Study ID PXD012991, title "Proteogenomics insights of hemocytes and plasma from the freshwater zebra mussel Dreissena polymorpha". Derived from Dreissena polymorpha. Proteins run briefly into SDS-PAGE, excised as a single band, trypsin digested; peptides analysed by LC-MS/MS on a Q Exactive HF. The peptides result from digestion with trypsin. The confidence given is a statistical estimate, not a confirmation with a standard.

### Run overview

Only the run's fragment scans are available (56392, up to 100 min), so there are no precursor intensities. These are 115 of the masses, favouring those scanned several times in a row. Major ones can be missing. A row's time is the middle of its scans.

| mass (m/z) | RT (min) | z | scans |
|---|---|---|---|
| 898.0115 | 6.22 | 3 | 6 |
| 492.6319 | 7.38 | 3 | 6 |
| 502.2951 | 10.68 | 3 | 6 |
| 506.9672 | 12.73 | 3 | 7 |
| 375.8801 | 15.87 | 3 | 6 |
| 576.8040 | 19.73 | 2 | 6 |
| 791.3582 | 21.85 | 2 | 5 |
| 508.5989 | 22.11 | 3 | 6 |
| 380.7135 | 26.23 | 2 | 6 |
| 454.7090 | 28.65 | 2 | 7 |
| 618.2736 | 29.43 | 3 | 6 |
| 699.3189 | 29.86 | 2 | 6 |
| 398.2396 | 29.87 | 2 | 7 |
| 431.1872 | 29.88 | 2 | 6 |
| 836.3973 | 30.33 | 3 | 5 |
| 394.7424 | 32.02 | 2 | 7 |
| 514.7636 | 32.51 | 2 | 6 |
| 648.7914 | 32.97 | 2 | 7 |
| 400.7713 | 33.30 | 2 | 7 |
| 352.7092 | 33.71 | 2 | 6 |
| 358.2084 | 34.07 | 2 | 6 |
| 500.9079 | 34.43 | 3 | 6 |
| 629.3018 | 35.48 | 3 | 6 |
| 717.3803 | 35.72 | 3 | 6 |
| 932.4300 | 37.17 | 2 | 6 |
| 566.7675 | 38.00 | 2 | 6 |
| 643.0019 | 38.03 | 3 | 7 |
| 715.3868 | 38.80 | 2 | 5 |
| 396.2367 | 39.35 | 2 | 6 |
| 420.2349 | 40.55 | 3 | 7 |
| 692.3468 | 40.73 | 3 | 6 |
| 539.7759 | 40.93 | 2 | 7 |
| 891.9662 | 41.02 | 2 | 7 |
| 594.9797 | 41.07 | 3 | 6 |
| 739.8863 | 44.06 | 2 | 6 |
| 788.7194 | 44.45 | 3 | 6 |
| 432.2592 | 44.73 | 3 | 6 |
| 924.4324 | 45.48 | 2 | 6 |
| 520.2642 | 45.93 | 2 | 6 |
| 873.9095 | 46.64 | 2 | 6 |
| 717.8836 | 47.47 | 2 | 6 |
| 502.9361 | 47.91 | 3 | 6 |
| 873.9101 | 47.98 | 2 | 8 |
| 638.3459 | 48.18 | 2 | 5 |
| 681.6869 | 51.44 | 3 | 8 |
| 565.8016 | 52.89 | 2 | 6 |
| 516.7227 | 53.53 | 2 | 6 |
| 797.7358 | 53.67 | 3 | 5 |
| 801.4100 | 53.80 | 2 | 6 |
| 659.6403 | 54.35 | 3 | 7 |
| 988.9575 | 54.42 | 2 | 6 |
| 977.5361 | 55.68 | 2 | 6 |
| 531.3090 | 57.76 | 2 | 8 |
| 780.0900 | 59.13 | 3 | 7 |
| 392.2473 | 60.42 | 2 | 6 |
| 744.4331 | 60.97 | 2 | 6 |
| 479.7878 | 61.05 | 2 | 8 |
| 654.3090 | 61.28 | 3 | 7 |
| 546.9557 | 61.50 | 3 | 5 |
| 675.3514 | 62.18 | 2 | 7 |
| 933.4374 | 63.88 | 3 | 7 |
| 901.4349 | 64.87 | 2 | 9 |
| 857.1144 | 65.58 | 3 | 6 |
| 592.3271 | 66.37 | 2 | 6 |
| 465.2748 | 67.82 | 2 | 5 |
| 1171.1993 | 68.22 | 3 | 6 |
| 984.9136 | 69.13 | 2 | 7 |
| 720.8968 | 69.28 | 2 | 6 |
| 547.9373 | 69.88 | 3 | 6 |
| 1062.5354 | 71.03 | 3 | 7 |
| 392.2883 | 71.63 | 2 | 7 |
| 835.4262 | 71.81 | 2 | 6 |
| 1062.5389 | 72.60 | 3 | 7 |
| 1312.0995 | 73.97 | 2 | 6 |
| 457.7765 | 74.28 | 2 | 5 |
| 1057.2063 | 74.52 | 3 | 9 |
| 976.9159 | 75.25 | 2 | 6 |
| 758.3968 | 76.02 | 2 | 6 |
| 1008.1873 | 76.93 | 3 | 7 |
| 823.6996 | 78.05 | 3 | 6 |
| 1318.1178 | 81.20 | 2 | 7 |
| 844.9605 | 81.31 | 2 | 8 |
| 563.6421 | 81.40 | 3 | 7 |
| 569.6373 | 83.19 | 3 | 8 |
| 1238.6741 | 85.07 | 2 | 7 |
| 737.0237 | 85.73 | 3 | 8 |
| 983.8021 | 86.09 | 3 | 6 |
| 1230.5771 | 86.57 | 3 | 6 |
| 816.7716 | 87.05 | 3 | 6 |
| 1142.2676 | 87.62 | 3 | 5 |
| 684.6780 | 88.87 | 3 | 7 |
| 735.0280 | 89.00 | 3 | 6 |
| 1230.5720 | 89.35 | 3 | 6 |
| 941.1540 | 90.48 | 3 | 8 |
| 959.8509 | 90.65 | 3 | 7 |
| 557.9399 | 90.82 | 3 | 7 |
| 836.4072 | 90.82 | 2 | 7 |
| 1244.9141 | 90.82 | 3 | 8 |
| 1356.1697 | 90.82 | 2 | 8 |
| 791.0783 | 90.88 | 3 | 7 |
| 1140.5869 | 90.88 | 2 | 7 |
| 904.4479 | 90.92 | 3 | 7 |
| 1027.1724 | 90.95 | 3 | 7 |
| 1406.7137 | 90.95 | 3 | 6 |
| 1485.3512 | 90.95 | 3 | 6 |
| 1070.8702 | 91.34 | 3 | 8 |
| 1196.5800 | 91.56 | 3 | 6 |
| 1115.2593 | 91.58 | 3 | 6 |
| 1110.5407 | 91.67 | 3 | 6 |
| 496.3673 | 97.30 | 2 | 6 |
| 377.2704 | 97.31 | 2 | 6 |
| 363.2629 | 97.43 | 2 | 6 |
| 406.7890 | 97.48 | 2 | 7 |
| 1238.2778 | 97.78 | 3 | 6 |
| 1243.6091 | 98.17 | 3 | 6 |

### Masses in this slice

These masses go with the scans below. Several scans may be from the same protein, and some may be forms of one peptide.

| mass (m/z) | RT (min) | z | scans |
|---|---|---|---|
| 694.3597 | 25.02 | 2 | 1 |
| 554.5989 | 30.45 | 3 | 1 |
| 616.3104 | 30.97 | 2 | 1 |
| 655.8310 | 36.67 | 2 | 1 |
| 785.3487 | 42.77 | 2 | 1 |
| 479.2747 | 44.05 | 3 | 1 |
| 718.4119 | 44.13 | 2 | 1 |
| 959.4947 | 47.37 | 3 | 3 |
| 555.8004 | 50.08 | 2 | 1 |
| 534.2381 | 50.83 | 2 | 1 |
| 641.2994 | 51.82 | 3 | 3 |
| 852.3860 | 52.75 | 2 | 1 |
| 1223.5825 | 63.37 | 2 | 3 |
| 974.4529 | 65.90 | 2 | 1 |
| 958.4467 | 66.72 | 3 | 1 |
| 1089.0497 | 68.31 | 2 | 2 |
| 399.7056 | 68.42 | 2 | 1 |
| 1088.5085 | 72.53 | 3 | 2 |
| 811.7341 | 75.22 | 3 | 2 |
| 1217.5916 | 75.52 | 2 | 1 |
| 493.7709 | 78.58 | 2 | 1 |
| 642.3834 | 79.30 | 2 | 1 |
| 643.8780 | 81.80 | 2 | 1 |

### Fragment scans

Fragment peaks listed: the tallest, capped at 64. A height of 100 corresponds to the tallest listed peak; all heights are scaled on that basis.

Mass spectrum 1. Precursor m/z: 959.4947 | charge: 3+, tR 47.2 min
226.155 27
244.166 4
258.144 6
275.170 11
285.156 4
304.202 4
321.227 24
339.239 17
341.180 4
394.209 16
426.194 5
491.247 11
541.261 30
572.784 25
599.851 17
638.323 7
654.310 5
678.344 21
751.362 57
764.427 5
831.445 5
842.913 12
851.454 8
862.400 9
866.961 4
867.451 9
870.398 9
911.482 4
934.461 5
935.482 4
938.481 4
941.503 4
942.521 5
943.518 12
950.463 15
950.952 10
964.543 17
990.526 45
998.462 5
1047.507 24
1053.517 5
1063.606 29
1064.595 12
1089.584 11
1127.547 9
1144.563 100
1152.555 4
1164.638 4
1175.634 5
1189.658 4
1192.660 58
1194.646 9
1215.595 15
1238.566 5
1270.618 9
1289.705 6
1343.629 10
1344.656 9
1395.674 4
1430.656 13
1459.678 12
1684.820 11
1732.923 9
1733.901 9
Proposed sequence: KPLPDNVSIVEPKDEAPPAQPYSEQK, probability 99%
Ion assignments: y2 +QK 275.17 | y4 +SE 491.25 | y5 +Y 654.31 | y6 +P 751.36 | y8 +AQ 950.46 | y9 +P 1047.51 | y10 +P 1144.56 | y10++ 572.78 | y11 +A 1215.60 | y12 +E 1344.66 | y13 +D 1459.68 | y15 +PK 1684.82 | y15++ 842.91 | b2 +KP 226.16 | b3 +L 339.24 | b7 764.43 | b8 +S 851.45 | b9 +I 964.54 | b10 +V 1063.61 | b11 +E 1192.66 | b12 +P 1289.71 | b15++ +KDE 831.45 | b16 +A 1732.92 | b16++ 866.96 | y2-NH3 258.14 | y7-NH3 862.40 | y10-NH3 1127.55 | b3-H2O 321.23 | b11-NH3 1175.63 | b19-H2O++ 990.53 | internal-PKD 341.18 | internal-PPAQ 394.21 | internal-PKDEA 541.26

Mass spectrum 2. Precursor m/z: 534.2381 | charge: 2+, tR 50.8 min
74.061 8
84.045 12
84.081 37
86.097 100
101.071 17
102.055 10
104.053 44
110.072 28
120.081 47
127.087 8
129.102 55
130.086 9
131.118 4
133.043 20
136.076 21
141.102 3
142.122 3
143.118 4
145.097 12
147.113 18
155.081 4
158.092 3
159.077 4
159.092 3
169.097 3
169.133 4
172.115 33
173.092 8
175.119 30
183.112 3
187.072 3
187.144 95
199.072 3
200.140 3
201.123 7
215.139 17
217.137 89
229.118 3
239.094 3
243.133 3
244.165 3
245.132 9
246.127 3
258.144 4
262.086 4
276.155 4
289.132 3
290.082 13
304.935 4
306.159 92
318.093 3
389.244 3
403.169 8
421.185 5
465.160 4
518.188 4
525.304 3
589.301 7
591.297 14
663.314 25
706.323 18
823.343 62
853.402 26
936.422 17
Proposed sequence: MLC(cam)ELDMR, probability 99%
Ion assignments: y1 +R 175.12 | y2 +M 306.16 | y3 +D 421.19 | y5 +EL 663.31 | y6 +C(cam) 823.34 | y7 +L 936.42 | b2 +ML 245.13 | y1-NH3 158.09 | y2-NH3 289.13 | a2 217.14 | internal-LD-CO 201.12 | internal-EL-CO 215.14 | internal-LD 229.12 | internal-EL 243.13 | internal-C(cam)E-CO 262.09 | internal-C(cam)E 290.08 | internal-C(cam)ELD 518.19 | imm. E-H2O 84.05 | imm. L/I 86.10 | imm. E 102.06 | imm. M 104.05 | imm. C(cam) 133.04

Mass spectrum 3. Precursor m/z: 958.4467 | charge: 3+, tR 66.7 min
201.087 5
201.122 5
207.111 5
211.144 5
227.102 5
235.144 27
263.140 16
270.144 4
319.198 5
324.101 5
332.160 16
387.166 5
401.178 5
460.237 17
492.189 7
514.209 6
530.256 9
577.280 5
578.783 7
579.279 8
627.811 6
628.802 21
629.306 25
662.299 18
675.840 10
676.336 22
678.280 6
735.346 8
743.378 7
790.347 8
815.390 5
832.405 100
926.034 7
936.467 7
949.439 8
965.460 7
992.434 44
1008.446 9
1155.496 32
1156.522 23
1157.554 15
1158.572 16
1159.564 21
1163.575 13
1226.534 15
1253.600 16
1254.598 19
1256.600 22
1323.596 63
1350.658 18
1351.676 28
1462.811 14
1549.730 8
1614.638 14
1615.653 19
Proposed sequence: VYEGNMLKVEWAEPAYC(cam)PSAEETAK selected as M+1, probability 90%
Ion assignments: y3 +TAK 319.20 | y5 +EE 577.28 | y7 +SA 735.35 | y8 +P 832.41 | y9 +C(cam) 992.43 | y10 +Y 1155.50 | y11 +A 1226.53 | y12 +P 1323.60 | y12++ 662.30 | b2 +VY 263.14 | b10 1163.58 | b13 +WAE 1549.73 | y2-NH3 201.12 | b7-NH3 790.35 | a2 235.14 | internal-AE 201.09 | internal-EP 227.10 | internal-YC(cam) 324.10 | internal-PAY 332.16 | internal-EWA 387.17 | internal-PAYC(cam) 492.19

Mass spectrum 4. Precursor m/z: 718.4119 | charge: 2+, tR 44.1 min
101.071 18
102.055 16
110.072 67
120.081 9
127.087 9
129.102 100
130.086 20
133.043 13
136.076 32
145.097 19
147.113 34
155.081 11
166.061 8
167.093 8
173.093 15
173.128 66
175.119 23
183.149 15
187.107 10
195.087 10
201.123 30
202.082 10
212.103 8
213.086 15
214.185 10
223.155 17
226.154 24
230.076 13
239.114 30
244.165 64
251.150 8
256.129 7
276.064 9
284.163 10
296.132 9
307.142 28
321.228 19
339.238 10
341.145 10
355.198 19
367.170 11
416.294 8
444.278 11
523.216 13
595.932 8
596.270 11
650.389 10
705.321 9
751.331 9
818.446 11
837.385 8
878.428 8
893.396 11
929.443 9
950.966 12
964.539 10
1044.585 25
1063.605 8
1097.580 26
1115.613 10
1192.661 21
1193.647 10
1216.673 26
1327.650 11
Compared with scan 1, this peptide measures about 1440.65 Da lighter. Recurring here: scan 1's b2, b3, b9, b10 and b11. Shifted by that mass: that scan's y15 to 244.17 (y2 here).
Proposed sequence: KPLPDNVSIVEPK, probability 99%
Ion assignments: y1 +K 147.11 | y2 +P 244.17 | y10 1097.58 | b2 +KP 226.15 | b3 +L 339.24 | b9 964.54 | b10 +V 1063.61 | b11 +E 1192.66 | y1-H2O 129.10 | y1-NH3 130.09 | y3-H2O 355.20 | y11-NH3 1193.65 | b3-H2O 321.23 | imm. E 102.06

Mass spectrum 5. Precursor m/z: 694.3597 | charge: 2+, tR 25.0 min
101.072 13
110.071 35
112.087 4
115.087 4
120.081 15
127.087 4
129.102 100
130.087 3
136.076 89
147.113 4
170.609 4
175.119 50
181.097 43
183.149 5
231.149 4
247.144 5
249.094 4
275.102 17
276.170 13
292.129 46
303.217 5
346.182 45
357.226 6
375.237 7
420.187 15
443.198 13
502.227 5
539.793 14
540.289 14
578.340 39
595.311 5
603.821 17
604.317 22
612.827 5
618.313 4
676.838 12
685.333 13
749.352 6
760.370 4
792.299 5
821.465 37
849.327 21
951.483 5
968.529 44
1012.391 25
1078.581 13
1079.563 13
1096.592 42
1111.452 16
Proposed sequence: YQQFKDFQKR, probability 99%
Ion assignments: y1 +R 175.12 | y2 +K 303.22 | y4 +FQ 578.34 | y6 +KD 821.47 | y7 +F 968.53 | y8 +Q 1096.59 | y9++ +Q 612.83 | b2 +YQ 292.13 | b3 +Q 420.19 | y8-H2O 1078.58 | y8-NH3 1079.56 | y8-H2O++ 539.79 | y8-NH3++ 540.29 | y9-H2O++ 603.82 | y9-NH3++ 604.32 | b2-NH3 275.10 | internal-FK 276.17 | imm. Q 101.07 | imm. R-NH3 112.09 | imm. F 120.08 | imm. Y 136.08

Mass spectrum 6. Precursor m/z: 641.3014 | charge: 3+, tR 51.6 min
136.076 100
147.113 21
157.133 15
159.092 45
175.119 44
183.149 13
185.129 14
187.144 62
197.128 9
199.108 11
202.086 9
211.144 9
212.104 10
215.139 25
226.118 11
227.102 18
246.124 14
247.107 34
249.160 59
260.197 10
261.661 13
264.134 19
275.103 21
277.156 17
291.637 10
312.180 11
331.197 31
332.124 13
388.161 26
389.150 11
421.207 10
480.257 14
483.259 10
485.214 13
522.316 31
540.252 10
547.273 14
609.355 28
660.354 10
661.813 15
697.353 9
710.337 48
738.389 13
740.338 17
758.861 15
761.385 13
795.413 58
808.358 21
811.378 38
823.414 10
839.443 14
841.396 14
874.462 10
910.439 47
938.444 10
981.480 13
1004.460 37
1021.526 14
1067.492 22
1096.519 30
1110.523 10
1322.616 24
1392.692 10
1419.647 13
Proposed sequence: QYGGPPPEWDGESPLHR, probability 99%
Ion assignments: y1 +R 175.12 | y2 +H 312.18 | y4 +PL 522.32 | y4++ 261.66 | y6 +ES 738.39 | y7 +G 795.41 | y8 +D 910.44 | y9 +W 1096.52 | y11 +PE 1322.62 | y11++ 661.81 | y12++ +P 710.34 | y13++ +P 758.86 | y9-NH3++ 540.25 | b2-NH3 275.10 | b3-NH3 332.12 | b4-H2O 388.16 | b4-NH3 389.15 | b5-H2O 485.21 | b8-H2O 808.36 | a2 264.13 | internal-PL-CO 183.15 | internal-PE-CO 199.11 | internal-PL 211.14 | internal-GGP 212.10 | internal-PE 227.10 | internal-PPPE 421.21 | imm. Y 136.08 | imm. W 159.09

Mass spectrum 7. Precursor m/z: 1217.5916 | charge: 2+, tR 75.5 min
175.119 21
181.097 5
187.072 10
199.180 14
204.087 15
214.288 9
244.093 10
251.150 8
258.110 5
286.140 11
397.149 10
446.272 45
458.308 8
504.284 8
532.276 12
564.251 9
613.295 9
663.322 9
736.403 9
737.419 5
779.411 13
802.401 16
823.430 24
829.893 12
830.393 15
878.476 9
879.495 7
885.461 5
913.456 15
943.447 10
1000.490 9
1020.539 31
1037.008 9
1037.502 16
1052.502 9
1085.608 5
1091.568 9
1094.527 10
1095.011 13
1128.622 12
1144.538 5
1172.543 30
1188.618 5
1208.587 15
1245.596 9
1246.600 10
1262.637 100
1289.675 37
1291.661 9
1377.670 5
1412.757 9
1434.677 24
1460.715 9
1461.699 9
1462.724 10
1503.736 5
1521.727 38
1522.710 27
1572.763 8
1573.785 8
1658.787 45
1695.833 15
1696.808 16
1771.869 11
Proposed sequence: FVDGLMIHSGN(deam)PINDYVDTAVR, probability 99%
Ion assignments: y1 +R 175.12 | y4 +TAV 446.27 | y7 +YVD 823.43 | y9 +ND 1052.50 | y11 +PI 1262.64 | y12 +N(deam) 1377.67 | y13 +G 1434.68 | y14 +S 1521.73 | y15 +H 1658.79 | y15++ 829.89 | y16 +I 1771.87 | y19++ +GLM 1037.01 | y20++ +D 1094.53 | b5 532.28 | b6 +M 663.32 | b8 +IH 913.46 | b9 +S 1000.49 | b11 +GN(deam) 1172.54 | y11-NH3 1245.60 | y17-NH3++ 943.45 | a5 504.28 | a8 885.46 | parent-H2O++ 1208.59 | internal-IH 251.15 | internal-DGL 286.14 | internal-HSGN(deam) 397.15 | y15++ iso1 830.39 | y19++ iso1 1037.50 | y11-NH3 iso1 1246.60

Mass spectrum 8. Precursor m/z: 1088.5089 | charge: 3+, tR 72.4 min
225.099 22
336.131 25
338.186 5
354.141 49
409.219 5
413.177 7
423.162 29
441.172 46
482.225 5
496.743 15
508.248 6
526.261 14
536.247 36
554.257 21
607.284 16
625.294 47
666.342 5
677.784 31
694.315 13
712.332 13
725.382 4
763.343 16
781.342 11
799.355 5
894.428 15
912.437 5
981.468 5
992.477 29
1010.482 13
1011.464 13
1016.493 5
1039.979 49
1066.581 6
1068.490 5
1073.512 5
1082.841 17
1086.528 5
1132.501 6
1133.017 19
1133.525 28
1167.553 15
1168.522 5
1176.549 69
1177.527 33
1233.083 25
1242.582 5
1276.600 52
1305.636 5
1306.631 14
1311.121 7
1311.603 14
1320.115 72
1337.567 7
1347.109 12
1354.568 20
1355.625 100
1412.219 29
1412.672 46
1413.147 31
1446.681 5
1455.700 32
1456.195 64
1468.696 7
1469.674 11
Proposed sequence: SEHSLASSLSSVGPITVAADC(cam)SDRGFMYYR, probability 90%
Ion assignments: y2 +YR 338.19 | y7 992.48 | y7++ 496.74 | y10 +C(cam)SD 1354.57 | y10++ 677.78 | y17++ 1011.46 | y18++ +G 1039.98 | y20++ +SV 1133.02 | y21++ +S 1176.55 | y22++ +L 1233.08 | y23++ +S 1276.60 | y24++ +S 1320.12 | y25++ +A 1355.63 | y27++ +SL 1455.70 | b3 +SEH 354.14 | b4 +S 441.17 | b5 +L 554.26 | b6 +A 625.29 | b7 +S 712.33 | b8 +S 799.36 | b9 +L 912.44 | b13 1242.58 | y9-NH3 1177.53 | y24-H2O++ 1311.12 | y24-NH3++ 1311.60 | y25-NH3++ 1347.11 | y27-H2O++ 1446.68 | b3-H2O 336.13 | b4-H2O 423.16 | b5-H2O 536.25 | b6-H2O 607.28 | b7-H2O 694.32 | b8-H2O 781.34 | b9-H2O 894.43 | b10-H2O 981.47 | b11-H2O 1068.49 | b12-H2O 1167.55 | a4 413.18 | a5 526.26 | parent-NH3+++ 1082.84 | internal-HS 225.10 | internal-HSLA 409.22 | y20++ iso1 1133.53 | y27++ iso1 1456.20

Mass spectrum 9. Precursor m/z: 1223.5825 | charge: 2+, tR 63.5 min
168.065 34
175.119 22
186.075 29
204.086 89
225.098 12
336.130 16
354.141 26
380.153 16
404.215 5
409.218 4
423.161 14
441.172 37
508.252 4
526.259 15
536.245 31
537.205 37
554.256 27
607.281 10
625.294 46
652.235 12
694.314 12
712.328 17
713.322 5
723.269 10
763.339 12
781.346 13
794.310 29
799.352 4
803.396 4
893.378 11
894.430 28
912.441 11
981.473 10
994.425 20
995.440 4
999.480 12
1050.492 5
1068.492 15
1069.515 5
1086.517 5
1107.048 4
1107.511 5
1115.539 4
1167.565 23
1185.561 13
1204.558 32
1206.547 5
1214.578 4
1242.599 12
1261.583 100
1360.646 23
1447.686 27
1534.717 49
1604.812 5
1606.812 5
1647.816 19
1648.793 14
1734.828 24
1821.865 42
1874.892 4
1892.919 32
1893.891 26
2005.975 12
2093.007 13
Relative to scan 8, this peptide measures about 817.35 Da lighter. The peaks in common include scan 8's b3, b4, b5, b6, b7, b8, b9 and b13. Shifted by that mass: scan 8's y7 to 175.12 (y1 here), y10 to 537.21 (y4 here).
Proposed sequence: SEHSLASSLSSVGPITVAADC(cam)SDR, probability 99%
Ion assignments: y1 +R 175.12 | y4 +C(cam)SD 537.21 | y5 +D 652.24 | y6 +A 723.27 | y7 +A 794.31 | y8 +V 893.38 | y9 +T 994.43 | y10 +I 1107.51 | y11 +P 1204.56 | y12 +G 1261.58 | y13 +V 1360.65 | y14 +S 1447.69 | y15 +S 1534.72 | y16 +L 1647.82 | y17 +S 1734.83 | y18 +S 1821.87 | y19 +A 1892.92 | y20 +L 2005.98 | y21 +S 2093.01 | y22++ +H 1115.54 | b3 +SEH 354.14 | b4 +S 441.17 | b5 +L 554.26 | b6 +A 625.29 | b7 +S 712.33 | b8 +S 799.35 | b9 +L 912.44 | b10 +S 999.48 | b11 +S 1086.52 | b12 +V 1185.56 | b13 +G 1242.60 | y19-H2O 1874.89 | b3-H2O 336.13 | b4-H2O 423.16 | b5-H2O 536.25 | b6-H2O 607.28 | b7-H2O 694.31 | b8-H2O 781.35 | b9-H2O 894.43 | b10-H2O 981.47 | b11-H2O 1068.49 | b12-H2O 1167.57 | a5 526.26 | parent-H2O++ 1214.58 | internal-HS 225.10 | internal-HSLA 409.22

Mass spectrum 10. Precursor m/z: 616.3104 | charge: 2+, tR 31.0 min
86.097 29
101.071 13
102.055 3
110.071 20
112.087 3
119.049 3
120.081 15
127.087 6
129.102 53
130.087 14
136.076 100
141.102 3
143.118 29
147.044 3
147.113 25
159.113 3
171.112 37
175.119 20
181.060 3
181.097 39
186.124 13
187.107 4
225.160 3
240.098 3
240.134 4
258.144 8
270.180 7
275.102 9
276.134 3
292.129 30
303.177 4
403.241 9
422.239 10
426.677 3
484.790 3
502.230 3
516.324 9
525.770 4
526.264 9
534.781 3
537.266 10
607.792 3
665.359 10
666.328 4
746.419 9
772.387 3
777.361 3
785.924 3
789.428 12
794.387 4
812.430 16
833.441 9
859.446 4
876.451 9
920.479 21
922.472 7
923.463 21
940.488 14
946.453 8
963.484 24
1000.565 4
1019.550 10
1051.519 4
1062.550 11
Compared with scan 5, this peptide measures about 156.10 Da lighter. Recurring here: scan 5's b2. Shifted by that mass: that scan's y2 to 147.11 (y1 here), y4 to 422.24 (y3 here), y6 to 665.36 (y5 here), y7 to 812.43 (y6 here), y8 to 940.49 (y7 here).
Proposed sequence: YQQFKDFQK, probability 99%
Ion assignments: y1 +K 147.11 | y3 +FQ 422.24 | y4 +D 537.27 | y5 +K 665.36 | y6 +F 812.43 | y7 +Q 940.49 | y8++ +Q 534.78 | b2 +YQ 292.13 | y1-H2O 129.10 | y1-NH3 130.09 | y2-NH3 258.14 | y7-H2O 922.47 | y7-NH3 923.46 | y8-NH3 1051.52 | y8-H2O++ 525.77 | y8-NH3++ 526.26 | b2-NH3 275.10 | parent-NH3++ 607.79 | imm. Q 101.07 | imm. F 120.08 | imm. Y 136.08

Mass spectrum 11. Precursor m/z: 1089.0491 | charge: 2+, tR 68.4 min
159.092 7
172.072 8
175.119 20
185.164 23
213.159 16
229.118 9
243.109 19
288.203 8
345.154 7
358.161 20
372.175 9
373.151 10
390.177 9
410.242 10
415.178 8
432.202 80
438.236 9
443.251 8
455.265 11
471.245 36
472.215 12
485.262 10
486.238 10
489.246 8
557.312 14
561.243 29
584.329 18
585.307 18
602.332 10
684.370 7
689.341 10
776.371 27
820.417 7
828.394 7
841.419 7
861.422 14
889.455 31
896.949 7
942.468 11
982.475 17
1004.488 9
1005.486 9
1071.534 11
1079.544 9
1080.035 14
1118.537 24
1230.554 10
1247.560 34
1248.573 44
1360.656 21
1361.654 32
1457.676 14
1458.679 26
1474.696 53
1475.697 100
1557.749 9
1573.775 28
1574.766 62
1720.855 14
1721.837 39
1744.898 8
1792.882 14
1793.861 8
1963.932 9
Proposed sequence: no confident match

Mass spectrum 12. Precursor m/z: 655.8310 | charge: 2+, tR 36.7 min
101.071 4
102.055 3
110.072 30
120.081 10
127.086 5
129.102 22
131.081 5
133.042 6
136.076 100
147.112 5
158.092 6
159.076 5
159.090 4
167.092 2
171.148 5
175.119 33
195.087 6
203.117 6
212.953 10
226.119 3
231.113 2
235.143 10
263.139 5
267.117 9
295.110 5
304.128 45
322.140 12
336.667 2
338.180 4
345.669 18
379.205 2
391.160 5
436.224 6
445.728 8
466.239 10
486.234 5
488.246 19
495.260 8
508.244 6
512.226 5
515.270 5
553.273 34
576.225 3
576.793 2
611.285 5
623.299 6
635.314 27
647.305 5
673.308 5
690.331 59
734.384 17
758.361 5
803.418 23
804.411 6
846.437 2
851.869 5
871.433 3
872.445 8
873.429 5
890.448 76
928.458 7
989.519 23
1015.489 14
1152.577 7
Proposed sequence: GTYVSIHSSGFR, probability 99%
Ion assignments: y1 +R 175.12 | y3 +GF 379.21 | y4 +S 466.24 | y5 +S 553.27 | y6 +H 690.33 | y6++ 345.67 | y7 +I 803.42 | y8 +S 890.45 | y8++ 445.73 | y9 +V 989.52 | y9++ 495.26 | y10 +Y 1152.58 | y10++ 576.79 | b2 +GT 159.08 | b3 +Y 322.14 | b5 +VS 508.24 | y1-NH3 158.09 | y6-NH3 673.31 | y6-H2O++ 336.67 | y8-H2O 872.45 | y8-NH3 873.43 | b3-H2O 304.13 | b10-H2O++ 486.23 | a2 131.08 | internal-YV-CO 235.14 | internal-YV 263.14 | internal-SIH 338.18 | imm. H 110.07 | imm. F 120.08 | imm. Y 136.08

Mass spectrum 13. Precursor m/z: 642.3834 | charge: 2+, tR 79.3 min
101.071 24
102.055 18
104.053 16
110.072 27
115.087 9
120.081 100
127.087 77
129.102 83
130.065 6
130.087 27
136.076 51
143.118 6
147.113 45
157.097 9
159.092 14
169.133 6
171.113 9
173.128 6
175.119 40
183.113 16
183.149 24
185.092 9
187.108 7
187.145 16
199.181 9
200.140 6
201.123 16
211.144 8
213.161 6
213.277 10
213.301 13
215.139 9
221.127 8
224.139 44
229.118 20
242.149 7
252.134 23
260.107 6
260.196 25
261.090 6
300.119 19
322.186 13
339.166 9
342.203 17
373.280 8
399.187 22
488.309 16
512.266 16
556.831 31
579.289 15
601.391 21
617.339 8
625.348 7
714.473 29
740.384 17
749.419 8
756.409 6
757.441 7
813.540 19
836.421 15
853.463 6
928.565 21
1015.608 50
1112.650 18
Proposed sequence: not identified

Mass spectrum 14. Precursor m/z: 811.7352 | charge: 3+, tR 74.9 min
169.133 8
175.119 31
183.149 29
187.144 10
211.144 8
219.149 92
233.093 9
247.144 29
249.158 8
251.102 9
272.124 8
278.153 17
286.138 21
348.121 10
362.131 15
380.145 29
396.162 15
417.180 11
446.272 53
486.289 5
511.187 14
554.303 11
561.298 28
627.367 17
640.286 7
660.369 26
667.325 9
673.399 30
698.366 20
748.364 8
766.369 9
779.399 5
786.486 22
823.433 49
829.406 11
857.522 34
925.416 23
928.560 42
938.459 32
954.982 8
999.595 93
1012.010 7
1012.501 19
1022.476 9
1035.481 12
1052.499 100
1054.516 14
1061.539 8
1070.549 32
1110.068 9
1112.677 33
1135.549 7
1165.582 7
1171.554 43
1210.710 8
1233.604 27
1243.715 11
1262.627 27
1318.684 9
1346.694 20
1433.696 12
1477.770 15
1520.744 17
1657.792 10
Compared with scan 7, this peptide measures about 0.98 Da lighter. Shared peaks include scan 7's y1, y4, y7, y9 and y11. Shifted by that mass, divided by the ion's charge: scan 7's b11 to 1171.55, y13 to 1433.70, y14 to 1520.74, y15 to 1657.79, y15++ to 829.41.
Proposed sequence: FVDGLMIHSGNPINDYVDTAVR, probability 99%
Ion assignments: y1 +R 175.12 | y4 +TAV 446.27 | y5 +D 561.30 | y6 +V 660.37 | y7 +Y 823.43 | y8 +D 938.46 | y9 +N 1052.50 | y10 +I 1165.58 | y11 +P 1262.63 | y13 +GN 1433.70 | y14 +S 1520.74 | y15 +H 1657.79 | y15++ 829.41 | b2 +FV 247.14 | b11 1171.55 | b14++ +PIN 748.36 | y9-NH3 1035.48 | a2 219.15 | internal-PI-CO 183.15 | internal-PI 211.14 | internal-VDG 272.12 | internal-DGL 286.14 | internal-HSGN 396.16 | internal-DGLM 417.18

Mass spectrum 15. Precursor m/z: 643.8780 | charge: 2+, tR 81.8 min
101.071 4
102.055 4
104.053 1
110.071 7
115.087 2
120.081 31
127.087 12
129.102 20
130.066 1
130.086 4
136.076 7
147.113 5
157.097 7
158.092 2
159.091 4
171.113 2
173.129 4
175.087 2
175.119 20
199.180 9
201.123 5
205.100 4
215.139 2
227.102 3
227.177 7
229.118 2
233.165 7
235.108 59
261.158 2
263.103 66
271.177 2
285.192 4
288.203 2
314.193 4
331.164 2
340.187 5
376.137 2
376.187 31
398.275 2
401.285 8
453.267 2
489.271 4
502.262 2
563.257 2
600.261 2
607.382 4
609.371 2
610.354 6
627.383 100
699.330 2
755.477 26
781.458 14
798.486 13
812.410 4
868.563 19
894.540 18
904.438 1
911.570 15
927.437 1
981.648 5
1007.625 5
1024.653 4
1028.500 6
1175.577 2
Proposed sequence: DFLLK(carb)PELLR, probability 90%
Ion assignments: y1 +R 175.12 | y2 +L 288.20 | y3 +L 401.29 | y5 +PE 627.38 | y5++ 314.19 | y6 +K(carb) 798.49 | y7 +L 911.57 | y8 +L 1024.65 | b2 +DF 263.10 | b3 +L 376.19 | b4 +L 489.27 | y1-NH3 158.09 | y2-NH3 271.18 | y5-H2O 609.37 | y5-NH3 610.35 | y6-NH3 781.46 | y7-NH3 894.54 | y8-NH3 1007.63 | a2 235.11 | internal-LL-CO 199.18 | internal-PE 227.10 | internal-LL 227.18 | internal-FL-CO 233.17 | internal-FL 261.16 | internal-LK(carb) 285.19 | internal-PEL 340.19 | internal-LLK(carb) 398.28 | internal-PELL 453.27 | imm. E 102.06 | imm. F 120.08

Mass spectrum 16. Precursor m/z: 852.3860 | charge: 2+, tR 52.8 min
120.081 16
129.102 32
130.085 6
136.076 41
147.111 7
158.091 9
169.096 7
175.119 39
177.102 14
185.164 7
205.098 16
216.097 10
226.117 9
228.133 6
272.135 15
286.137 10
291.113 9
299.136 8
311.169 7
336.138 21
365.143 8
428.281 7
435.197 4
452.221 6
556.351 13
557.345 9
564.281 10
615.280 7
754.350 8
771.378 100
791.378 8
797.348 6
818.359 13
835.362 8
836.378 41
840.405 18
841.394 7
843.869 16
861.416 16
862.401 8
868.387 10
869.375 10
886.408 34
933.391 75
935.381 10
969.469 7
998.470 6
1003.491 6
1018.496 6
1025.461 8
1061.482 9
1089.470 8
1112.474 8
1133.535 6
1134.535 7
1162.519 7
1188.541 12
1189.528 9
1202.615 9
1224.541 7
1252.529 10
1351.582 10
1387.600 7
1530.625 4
Proposed sequence: GFMYYRN(deam)GVYYNR, probability 99%
Ion assignments: y1 +R 175.12 | y3 +YN 452.22 | y4 +Y 615.28 | y6 +GV 771.38 | y7 +N(deam) 886.41 | b2 +GF 205.10 | b3 +M 336.14 | b6 +YYR 818.36 | b7 +N(deam) 933.39 | b9 +GV 1089.47 | b10 +Y 1252.53 | y1-NH3 158.09 | y2-NH3 272.14 | y3-NH3 435.20 | y6-NH3 754.35 | y7-NH3 869.38 | y8-NH3 1025.46 | y9-NH3 1188.54 | y10-NH3 1351.58 | a2 177.10 | a9 1061.48 | a10 1224.54 | parent-NH3++ 843.87 | imm. F 120.08 | imm. Y 136.08

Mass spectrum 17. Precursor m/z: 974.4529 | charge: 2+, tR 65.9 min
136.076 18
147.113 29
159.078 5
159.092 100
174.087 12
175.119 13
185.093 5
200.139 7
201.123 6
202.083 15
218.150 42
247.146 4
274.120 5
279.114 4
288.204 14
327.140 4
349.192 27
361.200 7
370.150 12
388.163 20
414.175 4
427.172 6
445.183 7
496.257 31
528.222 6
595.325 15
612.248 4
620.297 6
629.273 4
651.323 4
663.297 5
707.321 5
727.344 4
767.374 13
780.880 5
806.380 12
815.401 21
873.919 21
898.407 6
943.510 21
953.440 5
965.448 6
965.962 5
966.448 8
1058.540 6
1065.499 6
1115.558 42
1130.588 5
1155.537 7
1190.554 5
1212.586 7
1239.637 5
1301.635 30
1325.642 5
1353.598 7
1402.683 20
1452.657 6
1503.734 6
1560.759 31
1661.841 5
Proposed sequence: NSWGTTWGDKGYVFMAK, probability 99%
Ion assignments: y1 +K 147.11 | y2 +A 218.15 | y3 +M 349.19 | y4 +F 496.26 | y5 +V 595.33 | y8 +KGY 943.51 | y9 +D 1058.54 | y10 +G 1115.56 | y11 +W 1301.64 | y11++ 651.32 | y12 +T 1402.68 | y13 +T 1503.73 | y14 +G 1560.76 | y14++ 780.88 | y15++ +W 873.92 | b2 +NS 202.08 | b3 +W 388.16 | b4 +G 445.18 | b12 1353.60 | b13 +V 1452.66 | y2-H2O 200.14 | y2-NH3 201.12 | b3-H2O 370.15 | b4-H2O 427.17 | b5-H2O 528.22 | b6-H2O 629.27 | a2 174.09 | parent-H2O++ 965.45 | internal-GT 159.08 | internal-VF 247.15 | internal-SW 274.12 | internal-FM 279.11 | imm. Y 136.08 | imm. W 159.09

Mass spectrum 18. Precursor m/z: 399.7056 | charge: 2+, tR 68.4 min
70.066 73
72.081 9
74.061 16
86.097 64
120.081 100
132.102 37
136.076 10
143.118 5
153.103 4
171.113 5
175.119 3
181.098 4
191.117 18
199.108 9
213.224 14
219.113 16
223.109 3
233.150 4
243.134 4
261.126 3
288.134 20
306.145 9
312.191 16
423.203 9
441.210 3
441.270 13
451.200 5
Proposed sequence: FASYPTL, probability 85%
Ion assignments: y1 +L 132.10 | y2 +T 233.15 | b2 +FA 219.11 | b3 +S 306.15 | y3-H2O 312.19 | b3-H2O 288.13 | b4-H2O 451.20 | a2 191.12 | internal-PT-CO 171.11 | internal-PT-H2O 181.10 | internal-PT 199.11 | internal-YP 261.13 | imm. P 70.07 | imm. T 74.06 | imm. L/I 86.10 | imm. F 120.08 | imm. Y 136.08

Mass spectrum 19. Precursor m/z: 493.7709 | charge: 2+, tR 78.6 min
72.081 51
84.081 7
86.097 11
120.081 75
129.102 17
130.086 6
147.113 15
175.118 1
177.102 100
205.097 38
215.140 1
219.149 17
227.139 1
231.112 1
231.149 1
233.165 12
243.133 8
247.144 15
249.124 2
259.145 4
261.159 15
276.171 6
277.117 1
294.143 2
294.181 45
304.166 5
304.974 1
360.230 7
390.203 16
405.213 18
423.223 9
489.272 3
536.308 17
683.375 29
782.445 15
Proposed sequence: GFVFLEFK, probability 99%
Ion assignments: y1 +K 147.11 | y2 +F 294.18 | y3 +E 423.22 | y4 +L 536.31 | y5 +F 683.38 | y6 +V 782.45 | b2 +GF 205.10 | b3 +V 304.17 | y1-H2O 129.10 | y1-NH3 130.09 | y3-H2O 405.21 | a2 177.10 | a3 276.17 | internal-LE-CO 215.14 | internal-FV-CO 219.15 | internal-FL-CO 233.17 | internal-LE 243.13 | internal-FV 247.14 | internal-EF-CO 249.12 | internal-FL 261.16 | internal-EF 277.12 | internal-VFL 360.23 | internal-FLE 390.20 | internal-VFLE 489.27 | imm. V 72.08 | imm. K-NH3 84.08 | imm. L/I 86.10 | imm. F 120.08

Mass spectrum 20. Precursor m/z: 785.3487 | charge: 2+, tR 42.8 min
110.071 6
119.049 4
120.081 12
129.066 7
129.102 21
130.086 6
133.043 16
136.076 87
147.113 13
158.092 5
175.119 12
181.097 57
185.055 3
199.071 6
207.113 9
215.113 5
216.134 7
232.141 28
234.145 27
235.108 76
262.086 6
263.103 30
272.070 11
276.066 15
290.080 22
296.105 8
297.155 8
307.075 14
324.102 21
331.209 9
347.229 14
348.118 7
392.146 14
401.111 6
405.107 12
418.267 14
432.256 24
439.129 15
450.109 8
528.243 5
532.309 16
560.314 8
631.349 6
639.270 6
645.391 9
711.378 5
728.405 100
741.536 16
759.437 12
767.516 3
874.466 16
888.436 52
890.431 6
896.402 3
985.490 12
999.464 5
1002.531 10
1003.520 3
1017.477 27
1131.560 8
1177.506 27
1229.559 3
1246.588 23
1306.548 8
Proposed sequence: YC(cam)DEQDNLNALSK, probability 99%
Ion assignments: y1 +K 147.11 | y2 +S 234.15 | y3 +L 347.23 | y4 +A 418.27 | y5 +N 532.31 | y6 +L 645.39 | y7 +N 759.44 | y8 +D 874.47 | y9 +Q 1002.53 | y10 +E 1131.56 | y11 +D 1246.59 | b2 +YC(cam) 324.10 | b3 +D 439.13 | y1-H2O 129.10 | y1-NH3 130.09 | y2-H2O 216.13 | y9-NH3 985.49 | y11-NH3 1229.56 | a2 296.11 | internal-C(cam)DE 405.11 | imm. C(cam) 133.04 | imm. Y 136.08
Likely interfering peptide: DFEC(cam)EC(cam)PAQTVGR/2 at m/z 784.83, with y1 175.12 | y2 232.14 | b2 263.10 | y3 331.21 | b3 392.15 | y4 432.26 | y5 560.31 | y6 631.35 | y7 728.41 | y8 888.44 | y9 1017.48 | y10 1177.51 | y11 1306.55

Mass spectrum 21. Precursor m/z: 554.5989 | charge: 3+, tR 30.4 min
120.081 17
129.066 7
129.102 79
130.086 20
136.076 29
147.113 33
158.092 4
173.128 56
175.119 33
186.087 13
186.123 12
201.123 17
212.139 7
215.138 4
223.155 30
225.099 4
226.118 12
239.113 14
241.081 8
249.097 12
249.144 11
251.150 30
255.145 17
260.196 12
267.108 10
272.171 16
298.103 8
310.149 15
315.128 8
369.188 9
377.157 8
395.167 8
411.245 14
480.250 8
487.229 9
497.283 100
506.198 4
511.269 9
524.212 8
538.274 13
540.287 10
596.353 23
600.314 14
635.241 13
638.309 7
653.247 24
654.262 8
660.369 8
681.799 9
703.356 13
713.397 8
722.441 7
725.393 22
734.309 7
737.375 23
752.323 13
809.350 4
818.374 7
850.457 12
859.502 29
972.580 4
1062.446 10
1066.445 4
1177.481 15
Proposed sequence: SLVGKDDEDYEHVR, probability 99%
Ion assignments: y1 +R 175.12 | y3 +HV 411.25 | y4 +E 540.29 | y5 +Y 703.36 | y6 +D 818.37 | y8 +DE 1062.45 | y9 +D 1177.48 | y11++ +GK 681.80 | b2 +SL 201.12 | y1-NH3 158.09 | a2 173.13 | imm. Y 136.08
Likely interfering peptide: HLHSYVILK/2 at m/z 555.33, with y1 147.11 | b2 251.15 | y2 260.20 | y6 722.44 | b6 737.38 | b7 850.46 | y7 859.50 | y8 972.58

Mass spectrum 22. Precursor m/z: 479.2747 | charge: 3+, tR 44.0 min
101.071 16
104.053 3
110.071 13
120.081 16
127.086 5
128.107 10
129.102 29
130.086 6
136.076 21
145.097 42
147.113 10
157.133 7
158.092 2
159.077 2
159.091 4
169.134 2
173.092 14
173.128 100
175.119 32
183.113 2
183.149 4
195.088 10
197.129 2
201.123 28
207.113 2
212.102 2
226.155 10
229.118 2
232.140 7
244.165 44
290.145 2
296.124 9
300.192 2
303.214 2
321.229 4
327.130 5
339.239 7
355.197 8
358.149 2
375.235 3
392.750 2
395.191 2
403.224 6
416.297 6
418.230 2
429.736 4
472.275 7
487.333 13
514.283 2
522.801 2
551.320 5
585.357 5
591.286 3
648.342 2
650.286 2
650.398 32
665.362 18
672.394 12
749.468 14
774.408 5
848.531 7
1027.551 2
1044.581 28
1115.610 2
Same neutral mass as scan 4, at another charge and at about the same time. Recurring here: that scan's b2, b3, y1 and y2.
Proposed sequence: KPLPDNVSIVEPK, probability 99%
Ion assignments: y1 +K 147.11 | y2 +P 244.17 | y4 +VE 472.28 | y5 +I 585.36 | y6 +S 672.39 | b2 +KP 226.16 | b3 +L 339.24 | b5 +PD 551.32 | b6 +N 665.36 | y1-H2O 129.10 | y1-NH3 130.09 | y3-H2O 355.20 | b3-H2O 321.23 | b6-NH3 648.34 | internal-VSI 300.19 | internal-PDN 327.13

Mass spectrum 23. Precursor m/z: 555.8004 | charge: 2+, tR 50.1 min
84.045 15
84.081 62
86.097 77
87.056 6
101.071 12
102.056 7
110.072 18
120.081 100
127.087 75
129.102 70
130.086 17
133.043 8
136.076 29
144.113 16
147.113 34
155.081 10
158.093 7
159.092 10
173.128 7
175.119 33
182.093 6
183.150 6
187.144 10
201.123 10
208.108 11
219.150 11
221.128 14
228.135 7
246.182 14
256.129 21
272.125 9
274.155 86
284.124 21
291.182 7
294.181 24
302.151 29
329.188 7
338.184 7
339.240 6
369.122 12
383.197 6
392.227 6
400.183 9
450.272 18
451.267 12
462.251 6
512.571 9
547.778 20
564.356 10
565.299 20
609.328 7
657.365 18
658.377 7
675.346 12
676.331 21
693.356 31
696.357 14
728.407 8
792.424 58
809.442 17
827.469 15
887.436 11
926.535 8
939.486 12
Proposed sequence: K(carb)FVQDGVFK, probability 90%
Ion assignments: y1 +K 147.11 | y2 +F 294.18 | y4 +GV 450.27 | y5 +D 565.30 | y6 +Q 693.36 | y7 +V 792.42 | y8 +F 939.49 | y1-H2O 129.10 | y1-NH3 130.09 | y6-H2O 675.35 | y6-NH3 676.33 | b2-NH3 302.15 | a1 144.11 | a2 291.18 | internal-DGV 272.13 | internal-VQDG 400.18 | imm. Q-NH3 84.05 | imm. K-NH3 84.08 | imm. Q 101.07 | imm. F 120.08

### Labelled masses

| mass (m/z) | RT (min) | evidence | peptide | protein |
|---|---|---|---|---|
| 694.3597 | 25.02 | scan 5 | YQQFKDFQKR | RNA helicase (A0A9D4J747) |
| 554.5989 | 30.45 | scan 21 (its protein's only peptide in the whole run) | SLVGKDDEDYEHVR | mRNA cap guanine-N(7) methyltransferase (A0A9D4EA89) (rests on one peptide) |
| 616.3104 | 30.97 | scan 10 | YQQFKDFQK | RNA helicase (A0A9D4J747) |
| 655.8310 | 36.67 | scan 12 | GTYVSIHSSGFR | RNA helicase (A0A9D4J747) |
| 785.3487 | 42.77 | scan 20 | YC(cam)DEQDNLNALSK | RRM domain-containing protein (A0A9D4DDS2) |
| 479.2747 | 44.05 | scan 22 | KPLPDNVSIVEPK | 40S ribosomal protein S3 (A0A9D4KPG3) |
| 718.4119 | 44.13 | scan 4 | KPLPDNVSIVEPK | 40S ribosomal protein S3 (A0A9D4KPG3) |
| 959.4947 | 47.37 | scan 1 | KPLPDNVSIVEPKDEAPPAQPYSEQK | 40S ribosomal protein S3 (A0A9D4KPG3) |
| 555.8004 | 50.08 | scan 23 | K(carb)FVQDGVFK | 40S ribosomal protein S3 (A0A9D4KPG3) |
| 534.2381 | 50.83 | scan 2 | MLC(cam)ELDMR | RNA helicase (A0A9D4J747) |
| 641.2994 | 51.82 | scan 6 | QYGGPPPEWDGESPLHR | RRM domain-containing protein (A0A9D4DDS2) |
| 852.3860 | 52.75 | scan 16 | GFMYYRN(deam)GVYYNR | Peptidase C1A papain C-terminal domain-containing protein (A0A9D4FH91) |
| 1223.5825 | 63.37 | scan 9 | SEHSLASSLSSVGPITVAADC(cam)SDR | Peptidase C1A papain C-terminal domain-containing protein (A0A9D4FH91) |
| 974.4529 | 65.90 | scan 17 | NSWGTTWGDKGYVFMAK | Peptidase C1A papain C-terminal domain-containing protein (A0A9D4FH91) |
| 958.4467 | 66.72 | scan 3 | VYEGNMLKVEWAEPAYC(cam)PSAEETAK selected as M+1 | RRM domain-containing protein (A0A9D4DDS2) |
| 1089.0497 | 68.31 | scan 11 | no label | - |
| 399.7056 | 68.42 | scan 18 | FASYPTL | Peptidase C1A papain C-terminal domain-containing protein (A0A9D4FH91) |
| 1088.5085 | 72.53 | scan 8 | SEHSLASSLSSVGPITVAADC(cam)SDRGFMYYR | Peptidase C1A papain C-terminal domain-containing protein (A0A9D4FH91) |
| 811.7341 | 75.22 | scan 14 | FVDGLMIHSGNPINDYVDTAVR | 40S ribosomal protein S3 (A0A9D4KPG3) |
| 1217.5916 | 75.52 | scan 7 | FVDGLMIHSGN(deam)PINDYVDTAVR | 40S ribosomal protein S3 (A0A9D4KPG3) |
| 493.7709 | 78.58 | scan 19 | GFVFLEFK | RRM domain-containing protein (A0A9D4DDS2) |
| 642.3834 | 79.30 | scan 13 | no label | - |
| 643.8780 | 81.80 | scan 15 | DFLLK(carb)PELLR | RNA helicase (A0A9D4J747) |

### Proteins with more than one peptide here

- Scans 1, 4, 7, 14, 22 and 23: 4 peptides of 40S ribosomal protein S3 (DPMN_117223, A0A9D4KPG3). These scans cover residues 10-18, 152-173 and 202-227 of its 243 residues.
- Scans 2, 5, 10, 12 and 15: 5 peptides of RNA helicase (DPMN_152144, A0A9D4J747). These scans cover residues 84-105, 248-255 and 377-386 of its 474 residues.
- Scans 3, 6, 19 and 20: 4 peptides of RRM domain-containing protein (DPMN_181080, A0A9D4DDS2). These scans cover residues 164-180, 228-240, 320-327 and 346-370 of its 484 residues.
- Scans 8, 9, 16, 17 and 18: 5 peptides of Peptidase C1A papain C-terminal domain-containing protein (DPMN_152317, A0A9D4FH91). These scans cover residues 49-85, 113-129 and 140-146 of its 146 residues.